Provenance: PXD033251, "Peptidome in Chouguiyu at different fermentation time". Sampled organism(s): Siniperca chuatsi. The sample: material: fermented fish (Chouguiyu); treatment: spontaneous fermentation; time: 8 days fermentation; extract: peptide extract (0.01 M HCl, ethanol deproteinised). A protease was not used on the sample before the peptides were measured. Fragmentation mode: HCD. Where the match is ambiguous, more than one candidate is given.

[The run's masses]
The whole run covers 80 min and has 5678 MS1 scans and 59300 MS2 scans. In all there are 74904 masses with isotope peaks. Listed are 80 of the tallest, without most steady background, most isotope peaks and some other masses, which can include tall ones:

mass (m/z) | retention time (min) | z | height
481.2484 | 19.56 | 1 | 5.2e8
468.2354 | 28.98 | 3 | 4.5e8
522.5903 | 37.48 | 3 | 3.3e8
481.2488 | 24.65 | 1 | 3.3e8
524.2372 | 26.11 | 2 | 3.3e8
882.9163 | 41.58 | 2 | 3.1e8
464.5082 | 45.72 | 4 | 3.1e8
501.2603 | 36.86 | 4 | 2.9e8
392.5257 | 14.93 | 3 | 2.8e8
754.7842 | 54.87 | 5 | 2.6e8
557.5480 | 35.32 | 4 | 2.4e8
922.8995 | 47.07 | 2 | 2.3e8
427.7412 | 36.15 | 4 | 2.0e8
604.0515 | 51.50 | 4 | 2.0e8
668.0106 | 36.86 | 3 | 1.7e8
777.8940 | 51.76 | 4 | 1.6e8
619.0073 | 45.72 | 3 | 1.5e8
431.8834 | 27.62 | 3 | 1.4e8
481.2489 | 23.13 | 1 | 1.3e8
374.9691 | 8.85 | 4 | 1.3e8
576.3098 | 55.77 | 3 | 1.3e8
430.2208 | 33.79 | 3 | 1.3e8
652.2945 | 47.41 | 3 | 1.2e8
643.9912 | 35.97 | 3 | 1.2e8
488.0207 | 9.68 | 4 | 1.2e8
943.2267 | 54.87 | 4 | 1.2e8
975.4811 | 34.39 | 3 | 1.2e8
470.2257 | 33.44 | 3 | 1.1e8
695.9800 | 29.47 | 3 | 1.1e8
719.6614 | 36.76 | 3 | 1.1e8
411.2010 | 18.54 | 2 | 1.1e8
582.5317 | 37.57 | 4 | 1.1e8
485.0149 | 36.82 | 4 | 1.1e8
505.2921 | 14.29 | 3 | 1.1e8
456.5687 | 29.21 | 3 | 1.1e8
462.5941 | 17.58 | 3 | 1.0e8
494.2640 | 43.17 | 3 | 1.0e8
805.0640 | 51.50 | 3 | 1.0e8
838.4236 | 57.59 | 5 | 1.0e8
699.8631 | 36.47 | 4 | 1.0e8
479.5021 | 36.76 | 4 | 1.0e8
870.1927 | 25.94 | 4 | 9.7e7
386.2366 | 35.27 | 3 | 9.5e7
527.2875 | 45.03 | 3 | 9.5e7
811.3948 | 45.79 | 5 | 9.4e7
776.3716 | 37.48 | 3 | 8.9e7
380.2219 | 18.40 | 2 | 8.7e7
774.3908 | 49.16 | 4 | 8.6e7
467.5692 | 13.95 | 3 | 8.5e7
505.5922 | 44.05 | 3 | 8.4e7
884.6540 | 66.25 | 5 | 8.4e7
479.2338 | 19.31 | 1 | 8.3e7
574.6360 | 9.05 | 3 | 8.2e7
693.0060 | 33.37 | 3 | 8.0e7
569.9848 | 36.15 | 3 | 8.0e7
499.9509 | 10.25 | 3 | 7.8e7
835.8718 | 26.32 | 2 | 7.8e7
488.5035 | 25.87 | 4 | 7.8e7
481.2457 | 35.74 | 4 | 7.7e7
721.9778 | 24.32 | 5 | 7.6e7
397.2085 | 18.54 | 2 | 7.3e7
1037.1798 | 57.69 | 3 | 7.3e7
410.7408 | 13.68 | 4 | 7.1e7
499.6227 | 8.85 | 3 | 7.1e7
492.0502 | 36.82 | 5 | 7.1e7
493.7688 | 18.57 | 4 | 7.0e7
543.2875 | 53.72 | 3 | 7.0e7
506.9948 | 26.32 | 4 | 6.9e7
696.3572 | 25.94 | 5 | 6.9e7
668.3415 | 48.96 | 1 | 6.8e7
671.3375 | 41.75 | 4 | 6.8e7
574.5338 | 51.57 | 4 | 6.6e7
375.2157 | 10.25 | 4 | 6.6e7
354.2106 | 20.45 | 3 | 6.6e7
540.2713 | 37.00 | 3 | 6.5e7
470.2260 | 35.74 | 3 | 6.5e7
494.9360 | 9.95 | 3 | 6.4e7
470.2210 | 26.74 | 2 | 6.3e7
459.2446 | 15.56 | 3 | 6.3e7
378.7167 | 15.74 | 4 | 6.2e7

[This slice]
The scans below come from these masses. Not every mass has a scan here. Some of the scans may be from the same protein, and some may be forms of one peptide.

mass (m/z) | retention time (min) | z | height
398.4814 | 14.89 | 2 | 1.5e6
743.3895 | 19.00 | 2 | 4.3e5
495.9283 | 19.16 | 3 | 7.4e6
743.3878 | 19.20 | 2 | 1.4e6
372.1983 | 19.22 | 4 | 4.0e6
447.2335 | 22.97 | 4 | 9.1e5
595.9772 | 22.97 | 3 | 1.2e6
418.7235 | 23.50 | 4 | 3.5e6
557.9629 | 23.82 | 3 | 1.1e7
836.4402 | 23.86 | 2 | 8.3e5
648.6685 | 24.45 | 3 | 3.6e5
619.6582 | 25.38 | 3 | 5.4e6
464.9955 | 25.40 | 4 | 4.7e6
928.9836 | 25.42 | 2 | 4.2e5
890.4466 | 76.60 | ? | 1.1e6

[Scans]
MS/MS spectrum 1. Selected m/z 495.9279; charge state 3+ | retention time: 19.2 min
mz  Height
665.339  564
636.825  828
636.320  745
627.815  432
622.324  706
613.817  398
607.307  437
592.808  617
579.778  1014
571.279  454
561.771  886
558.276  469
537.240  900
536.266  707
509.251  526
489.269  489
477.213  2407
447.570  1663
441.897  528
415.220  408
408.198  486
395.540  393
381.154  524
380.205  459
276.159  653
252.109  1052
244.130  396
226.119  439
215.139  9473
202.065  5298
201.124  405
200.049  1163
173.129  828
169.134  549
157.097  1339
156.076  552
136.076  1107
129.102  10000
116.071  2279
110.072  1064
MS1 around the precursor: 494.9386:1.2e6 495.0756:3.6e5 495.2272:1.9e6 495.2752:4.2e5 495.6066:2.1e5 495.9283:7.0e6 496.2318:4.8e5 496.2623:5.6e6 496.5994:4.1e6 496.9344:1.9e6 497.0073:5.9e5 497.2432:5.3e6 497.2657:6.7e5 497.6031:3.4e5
Peak assignments: 110.072 imm. H | 129.102 a2 | 136.076 imm. Y | 157.097 b2 | 173.129 int(SL-CO) | 201.124 int(SL) | 215.139 y2 | 244.130 int(DK) | 252.109 int(NH) | 380.205 a4 | 381.154 int(NHE) | 408.198 b4 | 536.266 b9^2 | 537.240 b5 | 579.778 b10^2 | 627.815 b11-NH3^2 | 636.320 b11^2 | 636.825 b11^2+i | 665.339 b6
Match: GVNHEKYDKSLPV
Match probability: 99%

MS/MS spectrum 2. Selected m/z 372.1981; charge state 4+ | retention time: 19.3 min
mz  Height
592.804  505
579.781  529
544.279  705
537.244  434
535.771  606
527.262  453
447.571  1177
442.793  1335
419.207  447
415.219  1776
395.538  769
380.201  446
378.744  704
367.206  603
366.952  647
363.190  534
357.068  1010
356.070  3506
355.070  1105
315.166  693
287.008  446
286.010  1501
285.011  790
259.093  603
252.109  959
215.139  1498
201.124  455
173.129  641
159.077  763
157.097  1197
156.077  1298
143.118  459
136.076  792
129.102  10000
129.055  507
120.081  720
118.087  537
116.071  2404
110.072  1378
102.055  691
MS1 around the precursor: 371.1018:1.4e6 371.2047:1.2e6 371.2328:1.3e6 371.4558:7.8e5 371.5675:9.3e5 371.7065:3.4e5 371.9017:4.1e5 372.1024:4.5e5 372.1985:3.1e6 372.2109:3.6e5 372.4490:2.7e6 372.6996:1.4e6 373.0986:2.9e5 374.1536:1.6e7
The same neutral mass as scan 1, in a different charge state and at about the same time. The peaks in common include scan 1's b2, b5, b10^2 and y2.
Peak assignments: 102.055 imm. E | 110.072 imm. H | 118.087 y1 | 129.102 a2 | 136.076 imm. Y | 157.097 b2 | 215.139 y2 | 527.262 b9-H2O^2 | 537.244 b5 | 579.781 b10^2
Match: GVNHEKYDKSLPV
Match probability: 90%

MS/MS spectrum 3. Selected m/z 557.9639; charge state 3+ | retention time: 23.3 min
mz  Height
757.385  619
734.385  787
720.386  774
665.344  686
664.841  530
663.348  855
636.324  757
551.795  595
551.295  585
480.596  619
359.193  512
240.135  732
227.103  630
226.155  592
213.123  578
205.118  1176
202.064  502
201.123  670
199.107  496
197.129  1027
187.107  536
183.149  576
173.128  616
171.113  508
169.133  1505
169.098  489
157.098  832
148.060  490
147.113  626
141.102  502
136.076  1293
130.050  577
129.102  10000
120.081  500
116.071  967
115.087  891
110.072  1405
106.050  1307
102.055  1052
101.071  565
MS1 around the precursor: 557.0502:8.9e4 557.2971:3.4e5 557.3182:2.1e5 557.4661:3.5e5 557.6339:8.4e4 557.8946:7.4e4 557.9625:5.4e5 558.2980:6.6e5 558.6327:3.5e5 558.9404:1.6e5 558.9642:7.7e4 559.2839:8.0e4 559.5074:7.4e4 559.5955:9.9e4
Relative to scan 1, this peptide measures about 186.11 Da heavier. Shared peaks include that scan's b2, b6 and b11^2.
Peak assignments: 102.055 imm. E | 106.050 y1 | 110.072 imm. H | 129.102 a2 | 136.076 imm. Y | 157.098 b2 | 169.133 int(PV-CO) | 173.128 int(SL-CO) | 187.107 y2-H2O | 197.129 int(PV) | 201.123 int(SL) | 205.118 y2 | 636.324 b11^2 | 665.344 b6 | 734.385 b13^2
Match: GVNHEKYDKSLPVVS
Match probability: 90%

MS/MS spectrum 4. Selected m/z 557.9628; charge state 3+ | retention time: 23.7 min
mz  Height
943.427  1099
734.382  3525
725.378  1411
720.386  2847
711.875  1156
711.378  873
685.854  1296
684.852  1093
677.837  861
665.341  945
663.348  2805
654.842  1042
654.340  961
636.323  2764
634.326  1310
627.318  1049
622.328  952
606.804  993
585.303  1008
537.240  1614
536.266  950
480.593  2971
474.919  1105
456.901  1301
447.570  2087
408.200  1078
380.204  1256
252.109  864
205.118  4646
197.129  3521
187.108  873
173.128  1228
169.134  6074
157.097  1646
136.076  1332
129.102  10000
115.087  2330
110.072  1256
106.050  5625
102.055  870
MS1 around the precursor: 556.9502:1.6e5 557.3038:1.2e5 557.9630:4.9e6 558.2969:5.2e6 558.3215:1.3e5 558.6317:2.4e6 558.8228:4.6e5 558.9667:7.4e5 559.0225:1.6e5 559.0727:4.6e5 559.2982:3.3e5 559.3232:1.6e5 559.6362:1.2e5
The same precursor as scan 3 and at about the same time. Shared peaks include that scan's b2, b6, b11^2, b13^2, y1 and y2.
Peak assignments: 102.055 imm. E | 106.050 y1 | 110.072 imm. H | 129.102 a2 | 136.076 imm. Y | 157.097 b2 | 169.134 int(PV-CO) | 187.108 y2-H2O | 197.129 int(PV) | 205.118 y2 | 252.109 int(NH) | 380.204 a4 | 408.200 b4 | 536.266 b9^2 | 537.240 b5 | 627.318 b11-H2O^2 | 636.323 b11^2 | 665.341 b6 | 684.852 b12^2 | 725.378 b13-H2O^2 | 734.382 b13^2 | 943.427 b8
Match: GVNHEKYDKSLPVVS
Match probability: 99%

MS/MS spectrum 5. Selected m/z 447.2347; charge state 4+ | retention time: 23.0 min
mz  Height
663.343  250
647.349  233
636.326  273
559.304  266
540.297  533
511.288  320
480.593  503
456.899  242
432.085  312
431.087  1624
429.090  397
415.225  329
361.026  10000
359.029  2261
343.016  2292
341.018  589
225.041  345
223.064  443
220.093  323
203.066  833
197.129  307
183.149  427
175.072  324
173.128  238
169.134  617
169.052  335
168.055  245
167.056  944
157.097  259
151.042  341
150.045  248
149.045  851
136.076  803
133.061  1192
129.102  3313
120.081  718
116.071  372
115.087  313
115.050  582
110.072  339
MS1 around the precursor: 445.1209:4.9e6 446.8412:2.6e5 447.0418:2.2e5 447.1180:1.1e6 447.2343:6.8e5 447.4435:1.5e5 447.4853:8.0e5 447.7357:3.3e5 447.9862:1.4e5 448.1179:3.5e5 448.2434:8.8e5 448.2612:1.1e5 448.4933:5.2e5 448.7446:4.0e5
Against scan 3, this peptide measures about 114.04 Da heavier. Shared peaks include that scan's b2 and b11^2. Shifted by that mass: that scan's y1 to 220.093 (y2 here).
Peak assignments: 110.072 imm. H | 115.050 y1-H2O | 129.102 a2 | 133.061 y1 | 136.076 imm. Y | 157.097 b2 | 203.066 y2-NH3 | 220.093 y2 | 456.899 b12^3 | 636.326 b11^2
Match: GVNHEKYDKSLPVVSN
Match probability: 90%

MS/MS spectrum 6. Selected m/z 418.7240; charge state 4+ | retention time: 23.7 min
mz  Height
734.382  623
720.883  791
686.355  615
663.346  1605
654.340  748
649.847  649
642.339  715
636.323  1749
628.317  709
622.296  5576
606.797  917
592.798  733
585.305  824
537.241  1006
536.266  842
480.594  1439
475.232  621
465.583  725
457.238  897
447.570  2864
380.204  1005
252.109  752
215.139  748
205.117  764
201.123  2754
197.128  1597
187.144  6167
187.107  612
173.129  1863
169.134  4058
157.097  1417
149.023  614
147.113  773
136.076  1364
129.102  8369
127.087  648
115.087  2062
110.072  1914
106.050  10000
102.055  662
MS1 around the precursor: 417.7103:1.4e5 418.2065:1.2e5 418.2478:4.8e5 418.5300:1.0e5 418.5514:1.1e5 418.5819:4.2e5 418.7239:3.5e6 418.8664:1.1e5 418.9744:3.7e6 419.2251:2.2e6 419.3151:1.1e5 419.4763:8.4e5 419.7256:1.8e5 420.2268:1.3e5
Same neutral mass as scan 4, at another charge and at about the same time. The peaks in common include scan 4's b2, b5, b9^2, b11^2, b13^2, y1 and y2.
Peak assignments: 102.055 imm. E | 106.050 y1 | 110.072 imm. H | 129.102 a2 | 136.076 imm. Y | 157.097 b2 | 187.107 y2-H2O | 205.117 y2 | 536.266 b9^2 | 537.241 b5 | 636.323 b11^2 | 734.382 b13^2
Match: GVNHEKYDKSLPVVS
Match probability: 90%

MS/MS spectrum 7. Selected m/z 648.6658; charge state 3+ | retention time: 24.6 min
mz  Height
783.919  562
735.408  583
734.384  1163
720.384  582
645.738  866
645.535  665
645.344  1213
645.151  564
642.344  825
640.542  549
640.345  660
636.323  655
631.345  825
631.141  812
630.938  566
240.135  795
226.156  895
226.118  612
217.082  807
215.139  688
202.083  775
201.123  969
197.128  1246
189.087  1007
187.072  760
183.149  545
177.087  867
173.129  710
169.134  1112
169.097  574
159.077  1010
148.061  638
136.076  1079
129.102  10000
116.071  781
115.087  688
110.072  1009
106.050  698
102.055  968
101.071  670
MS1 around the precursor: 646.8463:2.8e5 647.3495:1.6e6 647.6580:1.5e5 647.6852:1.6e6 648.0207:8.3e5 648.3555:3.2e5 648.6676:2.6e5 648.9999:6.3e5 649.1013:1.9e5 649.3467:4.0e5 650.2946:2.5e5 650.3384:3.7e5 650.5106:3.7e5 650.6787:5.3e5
Compared with scan 3, this peptide measures about 272.11 Da heavier. Shared peaks include that scan's b11^2, b13^2 and y1.
Peak assignments: 102.055 imm. E | 106.050 y1 | 110.072 imm. H | 129.102 a2 | 136.076 imm. Y | 159.077 y2-H2O | 169.134 int(PV-CO) | 173.129 int(SL-CO) | 177.087 y2 | 197.128 int(PV) | 201.123 int(SL) | 202.083 int(SN) | 636.323 b11^2 | 734.384 b13^2 | 783.919 b14^2
Match: GVNHEKYDKSLPVVSNAS
Match probability: 90%

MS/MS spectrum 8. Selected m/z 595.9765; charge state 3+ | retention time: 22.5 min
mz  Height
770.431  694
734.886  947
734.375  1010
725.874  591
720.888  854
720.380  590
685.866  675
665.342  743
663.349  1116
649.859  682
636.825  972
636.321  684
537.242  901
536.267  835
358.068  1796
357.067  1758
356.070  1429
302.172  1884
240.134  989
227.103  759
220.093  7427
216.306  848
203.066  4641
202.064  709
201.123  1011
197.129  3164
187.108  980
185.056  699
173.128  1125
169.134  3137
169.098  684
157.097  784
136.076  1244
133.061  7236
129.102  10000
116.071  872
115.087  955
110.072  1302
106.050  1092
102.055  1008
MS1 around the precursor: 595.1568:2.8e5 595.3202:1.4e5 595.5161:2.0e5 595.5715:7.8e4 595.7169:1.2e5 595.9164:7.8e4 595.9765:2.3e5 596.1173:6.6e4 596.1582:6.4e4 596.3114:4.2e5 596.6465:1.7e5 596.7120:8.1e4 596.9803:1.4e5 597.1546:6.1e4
Same neutral mass as scan 5, in a different charge state. The peaks in common include scan 5's b2, b11^2, y1 and y2.
Peak assignments: 102.055 imm. E | 110.072 imm. H | 129.102 a2 | 133.061 y1 | 136.076 imm. Y | 157.097 b2 | 169.098 int(VS-H2O) | 169.134 int(PV-CO) | 173.128 int(SL-CO) | 187.108 int(VS) | 197.129 int(PV) | 201.123 int(SL) | 203.066 y2-NH3 | 220.093 y2 | 536.267 b9^2 | 537.242 b5 | 636.321 b11^2 | 636.825 b11^2+i | 665.342 b6 | 725.874 b13-NH3^2 | 734.375 b13^2
Match: GVNHEKYDKSLPVVSN
Match probability: 99%

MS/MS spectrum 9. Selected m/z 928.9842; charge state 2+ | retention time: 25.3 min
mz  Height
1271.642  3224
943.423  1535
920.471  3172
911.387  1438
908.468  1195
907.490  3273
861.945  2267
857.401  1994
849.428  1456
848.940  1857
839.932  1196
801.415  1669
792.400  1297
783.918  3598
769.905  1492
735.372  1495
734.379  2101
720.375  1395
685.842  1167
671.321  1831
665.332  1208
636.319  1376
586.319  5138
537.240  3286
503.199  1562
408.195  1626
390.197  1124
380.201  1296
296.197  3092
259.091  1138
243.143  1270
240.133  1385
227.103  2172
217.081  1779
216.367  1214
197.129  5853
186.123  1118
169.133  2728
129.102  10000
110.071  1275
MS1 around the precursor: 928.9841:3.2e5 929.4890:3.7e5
Relative to scan 8, this peptide measures about 71.05 Da heavier. The peaks in common include scan 8's b5, b6, b11^2 and b13^2.
Peak assignments: 110.071 imm. H | 129.102 a2 | 169.133 int(PV-CO) | 197.129 int(PV) | 243.143 a3 | 296.197 int(PVV) | 380.201 a4 | 390.197 y4 | 408.195 b4 | 537.240 b5 | 586.319 y6 | 636.319 b11^2 | 665.332 b6 | 734.379 b13^2 | 783.918 b14^2 | 920.471 precursor-NH3^2 | 943.423 b8 | 1271.642 b11
Match: GVNHEKYDKSLPVVSNA
Match probability: 90%

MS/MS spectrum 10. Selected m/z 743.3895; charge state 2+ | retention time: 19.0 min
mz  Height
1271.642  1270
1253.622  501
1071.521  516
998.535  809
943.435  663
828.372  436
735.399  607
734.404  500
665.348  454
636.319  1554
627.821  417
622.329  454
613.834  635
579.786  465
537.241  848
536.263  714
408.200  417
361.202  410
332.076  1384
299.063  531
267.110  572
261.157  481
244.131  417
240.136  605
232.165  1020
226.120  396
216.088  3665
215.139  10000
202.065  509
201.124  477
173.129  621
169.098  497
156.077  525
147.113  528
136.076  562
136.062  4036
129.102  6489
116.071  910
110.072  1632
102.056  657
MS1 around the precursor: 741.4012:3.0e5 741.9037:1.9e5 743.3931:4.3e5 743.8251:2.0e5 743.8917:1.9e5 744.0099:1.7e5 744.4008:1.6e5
Same neutral mass as scan 2, at another charge and at about the same time. Shared peaks include that scan's b5, b10^2 and y2.
Peak assignments: 102.056 imm. E | 110.072 imm. H | 129.102 a2 | 136.076 imm. Y | 173.129 int(SL-CO) | 201.124 int(SL) | 215.139 y2 | 244.131 int(DK) | 267.110 int(HE) | 408.200 b4 | 536.263 b9^2 | 537.241 b5 | 579.786 b10^2 | 627.821 b11-NH3^2 | 636.319 b11^2 | 665.348 b6 | 943.435 b8 | 1071.521 b9 | 1253.622 b11-H2O | 1271.642 b11
Match: GVNHEKYDKSLPV
Match probability: 99%

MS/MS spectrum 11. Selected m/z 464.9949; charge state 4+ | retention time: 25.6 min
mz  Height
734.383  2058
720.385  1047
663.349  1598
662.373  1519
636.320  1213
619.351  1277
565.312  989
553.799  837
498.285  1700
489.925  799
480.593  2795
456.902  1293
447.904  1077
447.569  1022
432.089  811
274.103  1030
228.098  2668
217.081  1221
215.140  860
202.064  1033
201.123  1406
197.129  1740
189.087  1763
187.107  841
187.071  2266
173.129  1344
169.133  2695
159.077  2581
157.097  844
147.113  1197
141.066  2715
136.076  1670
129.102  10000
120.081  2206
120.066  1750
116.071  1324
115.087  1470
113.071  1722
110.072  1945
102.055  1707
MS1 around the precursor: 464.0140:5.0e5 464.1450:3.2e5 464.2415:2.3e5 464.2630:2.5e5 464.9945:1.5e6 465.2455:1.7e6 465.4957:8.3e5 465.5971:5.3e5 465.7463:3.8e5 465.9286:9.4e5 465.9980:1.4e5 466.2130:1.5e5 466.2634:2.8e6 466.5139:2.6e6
Compared with scan 5, this peptide measures about 71.04 Da heavier. Shared peaks include that scan's b2, b11^2 and b12^3.
Peak assignments: 102.055 imm. E | 110.072 imm. H | 129.102 a2 | 136.076 imm. Y | 157.097 b2 | 187.071 y2-NH3 | 274.103 y3-NH3 | 456.902 b12^3 | 489.925 b13^3 | 636.320 b11^2 | 734.383 b13^2
Match: GVNHEKYDKSLPVVSNA
Match probability: 90%

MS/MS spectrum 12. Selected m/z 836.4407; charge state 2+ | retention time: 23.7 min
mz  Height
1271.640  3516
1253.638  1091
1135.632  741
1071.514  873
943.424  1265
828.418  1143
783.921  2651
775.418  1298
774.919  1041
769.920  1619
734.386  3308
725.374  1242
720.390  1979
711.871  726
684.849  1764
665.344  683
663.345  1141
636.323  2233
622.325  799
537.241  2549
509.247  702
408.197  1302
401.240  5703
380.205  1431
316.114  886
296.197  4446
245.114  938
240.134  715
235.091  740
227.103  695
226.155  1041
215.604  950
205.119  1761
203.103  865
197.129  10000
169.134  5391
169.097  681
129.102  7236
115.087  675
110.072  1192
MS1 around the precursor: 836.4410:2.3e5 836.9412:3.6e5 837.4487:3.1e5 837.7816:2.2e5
The same neutral mass as scan 6, at another charge and at about the same time. The peaks in common include scan 6's b5, b11^2, b13^2 and y2.
Peak assignments: 110.072 imm. H | 129.102 a2 | 169.134 int(PV-CO) | 197.129 int(PV) | 205.119 y2 | 296.197 int(PVV) | 380.205 a4 | 401.240 y4 | 408.197 b4 | 509.247 a5 | 537.241 b5 | 636.323 b11^2 | 665.344 b6 | 684.849 b12^2 | 725.374 b13-H2O^2 | 734.386 b13^2 | 774.919 b14-H2O^2 | 775.418 b14-NH3^2 | 783.921 b14^2 | 943.424 b8 | 1071.514 b9 | 1135.632 y10 | 1253.638 b11-H2O | 1271.640 b11
Match: GVNHEKYDKSLPVVS
Match probability: 99%

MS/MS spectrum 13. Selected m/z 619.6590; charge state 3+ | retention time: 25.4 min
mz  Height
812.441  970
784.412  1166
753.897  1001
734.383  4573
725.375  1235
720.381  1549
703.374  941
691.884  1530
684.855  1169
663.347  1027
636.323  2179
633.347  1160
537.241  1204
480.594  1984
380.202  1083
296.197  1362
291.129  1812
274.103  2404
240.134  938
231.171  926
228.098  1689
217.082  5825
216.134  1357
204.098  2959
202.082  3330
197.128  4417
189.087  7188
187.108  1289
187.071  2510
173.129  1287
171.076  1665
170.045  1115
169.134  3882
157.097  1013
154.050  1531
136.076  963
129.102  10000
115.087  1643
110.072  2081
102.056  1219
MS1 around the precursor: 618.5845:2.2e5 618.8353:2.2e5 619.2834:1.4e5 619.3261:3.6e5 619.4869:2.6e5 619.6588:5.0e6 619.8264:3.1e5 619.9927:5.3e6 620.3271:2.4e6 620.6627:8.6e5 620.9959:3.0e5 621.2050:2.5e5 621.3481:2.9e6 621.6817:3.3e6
Same neutral mass as scan 9, at another charge and at about the same time. The peaks in common include that scan's b5, b11^2 and b13^2.
Peak assignments: 102.056 imm. E | 110.072 imm. H | 129.102 a2 | 136.076 imm. Y | 157.097 b2 | 187.071 y2-NH3 | 204.098 y2 | 274.103 y3-NH3 | 291.129 y3 | 296.197 int(PVV) | 537.241 b5 | 636.323 b11^2 | 684.855 b12^2 | 725.375 y13^2 | 734.383 b13^2
Match: GVNHEKYDKSLPVVSNA
Match probability: 99%

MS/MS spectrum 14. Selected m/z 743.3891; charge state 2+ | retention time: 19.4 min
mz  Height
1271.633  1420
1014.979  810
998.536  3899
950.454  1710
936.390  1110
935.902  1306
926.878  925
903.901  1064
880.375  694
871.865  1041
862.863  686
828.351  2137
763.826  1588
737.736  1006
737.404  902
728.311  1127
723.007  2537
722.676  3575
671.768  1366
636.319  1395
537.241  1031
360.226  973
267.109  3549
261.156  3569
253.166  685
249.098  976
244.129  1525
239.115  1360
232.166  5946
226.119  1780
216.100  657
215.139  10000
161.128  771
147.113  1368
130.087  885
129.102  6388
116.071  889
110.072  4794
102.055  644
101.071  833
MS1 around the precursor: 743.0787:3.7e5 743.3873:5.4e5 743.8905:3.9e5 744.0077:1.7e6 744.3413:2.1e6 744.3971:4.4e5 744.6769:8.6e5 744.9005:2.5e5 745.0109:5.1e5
The same precursor as scan 10 and at about the same time. Shared peaks include that scan's b5, b11, b11^2 and y2.
Peak assignments: 102.055 imm. E | 110.072 imm. H | 129.102 a2 | 215.139 y2 | 537.241 b5 | 636.319 b11^2 | 1271.633 b11
Match: GVNHEKYDKSLPV
Match probability: 60%

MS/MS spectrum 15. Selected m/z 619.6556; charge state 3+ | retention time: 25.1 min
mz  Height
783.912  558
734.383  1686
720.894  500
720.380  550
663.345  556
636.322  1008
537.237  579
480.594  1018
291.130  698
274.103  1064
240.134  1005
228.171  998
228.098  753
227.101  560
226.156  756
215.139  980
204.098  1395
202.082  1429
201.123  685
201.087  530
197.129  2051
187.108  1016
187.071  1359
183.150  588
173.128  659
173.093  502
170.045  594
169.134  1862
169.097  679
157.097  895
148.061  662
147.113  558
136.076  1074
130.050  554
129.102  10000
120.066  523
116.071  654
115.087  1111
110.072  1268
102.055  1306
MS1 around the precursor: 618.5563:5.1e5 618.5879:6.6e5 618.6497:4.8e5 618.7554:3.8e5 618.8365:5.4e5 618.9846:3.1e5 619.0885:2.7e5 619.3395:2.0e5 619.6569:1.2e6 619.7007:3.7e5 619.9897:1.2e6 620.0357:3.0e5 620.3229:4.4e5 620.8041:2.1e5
Same neutral mass as scan 11, in a different charge state and at about the same time. The peaks in common include that scan's b2, b11^2 and b13^2.
Peak assignments: 102.055 imm. E | 110.072 imm. H | 129.102 a2 | 136.076 imm. Y | 157.097 b2 | 169.097 int(VS-H2O) | 169.134 int(PV-CO) | 173.128 int(SL-CO) | 187.071 y2-NH3 | 187.108 int(VS) | 197.129 int(PV) | 201.123 int(SL) | 202.082 int(SN) | 204.098 y2 | 274.103 y3-NH3 | 291.130 y3 | 537.237 b5 | 636.322 b11^2 | 734.383 b13^2 | 783.912 b14^2
Match: GVNHEKYDKSLPVVSNA
Match probability: 90%

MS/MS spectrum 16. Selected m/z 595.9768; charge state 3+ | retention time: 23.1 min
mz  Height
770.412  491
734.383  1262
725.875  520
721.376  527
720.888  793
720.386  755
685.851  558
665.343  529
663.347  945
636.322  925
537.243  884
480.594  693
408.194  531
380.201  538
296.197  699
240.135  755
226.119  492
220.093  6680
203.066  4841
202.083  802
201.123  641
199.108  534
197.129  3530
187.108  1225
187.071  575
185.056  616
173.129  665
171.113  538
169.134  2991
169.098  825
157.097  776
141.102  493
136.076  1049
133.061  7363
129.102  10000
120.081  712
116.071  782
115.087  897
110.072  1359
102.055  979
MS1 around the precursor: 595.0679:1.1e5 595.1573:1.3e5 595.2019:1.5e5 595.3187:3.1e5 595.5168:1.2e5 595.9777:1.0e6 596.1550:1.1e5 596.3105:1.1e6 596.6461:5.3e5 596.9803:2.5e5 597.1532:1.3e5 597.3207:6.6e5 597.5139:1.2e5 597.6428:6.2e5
The same precursor as scan 8. The peaks in common include that scan's b2, b5, b6, b11^2, b13^2, y1 and y2.
Peak assignments: 102.055 imm. E | 110.072 imm. H | 129.102 a2 | 133.061 y1 | 136.076 imm. Y | 157.097 b2 | 169.098 int(VS-H2O) | 169.134 int(PV-CO) | 173.129 int(SL-CO) | 187.108 int(VS) | 197.129 int(PV) | 201.123 int(SL) | 202.083 y2-H2O | 203.066 y2-NH3 | 220.093 y2 | 296.197 int(PVV) | 537.243 b5 | 636.322 b11^2 | 665.343 b6 | 725.875 b13-NH3^2 | 734.383 b13^2
Match: GVNHEKYDKSLPVVSN
Match probability: 99%

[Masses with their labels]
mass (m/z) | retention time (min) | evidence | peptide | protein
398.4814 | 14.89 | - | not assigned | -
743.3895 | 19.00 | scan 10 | GVNHEKYDKSLPV | Glyceraldehyde-3-phosphate dehydrogenase (D7RF66)
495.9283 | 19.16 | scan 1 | GVNHEKYDKSLPV | Glyceraldehyde-3-phosphate dehydrogenase (D7RF66)
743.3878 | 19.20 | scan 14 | GVNHEKYDKSLPV (uncertain) | Glyceraldehyde-3-phosphate dehydrogenase (D7RF66), if the peptide is right
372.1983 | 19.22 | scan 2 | GVNHEKYDKSLPV | Glyceraldehyde-3-phosphate dehydrogenase (D7RF66)
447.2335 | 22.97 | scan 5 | GVNHEKYDKSLPVVSN | Glyceraldehyde-3-phosphate dehydrogenase (D7RF66)
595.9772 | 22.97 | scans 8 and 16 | GVNHEKYDKSLPVVSN | Glyceraldehyde-3-phosphate dehydrogenase (D7RF66)
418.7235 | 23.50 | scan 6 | GVNHEKYDKSLPVVS | Glyceraldehyde-3-phosphate dehydrogenase (D7RF66)
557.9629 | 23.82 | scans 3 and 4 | GVNHEKYDKSLPVVS | Glyceraldehyde-3-phosphate dehydrogenase (D7RF66)
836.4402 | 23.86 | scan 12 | GVNHEKYDKSLPVVS | Glyceraldehyde-3-phosphate dehydrogenase (D7RF66)
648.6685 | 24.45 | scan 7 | GVNHEKYDKSLPVVSNAS | Glyceraldehyde-3-phosphate dehydrogenase (D7RF66)
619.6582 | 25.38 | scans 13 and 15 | GVNHEKYDKSLPVVSNA | Glyceraldehyde-3-phosphate dehydrogenase (D7RF66)
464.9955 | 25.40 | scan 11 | GVNHEKYDKSLPVVSNA | Glyceraldehyde-3-phosphate dehydrogenase (D7RF66)
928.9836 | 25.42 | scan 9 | GVNHEKYDKSLPVVSNA | Glyceraldehyde-3-phosphate dehydrogenase (D7RF66)
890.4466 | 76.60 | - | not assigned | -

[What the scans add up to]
- Scans 1, 2, 3, 4, 5, 6, 7, 8, 9, 10, 11, 12, 13, 15 and 16: 5 peptides of Glyceraldehyde-3-phosphate dehydrogenase (D7RF66, Siniperca chuatsi). These scans cover residues 132-149 of its 333 residues. Scan 14 may belong here too.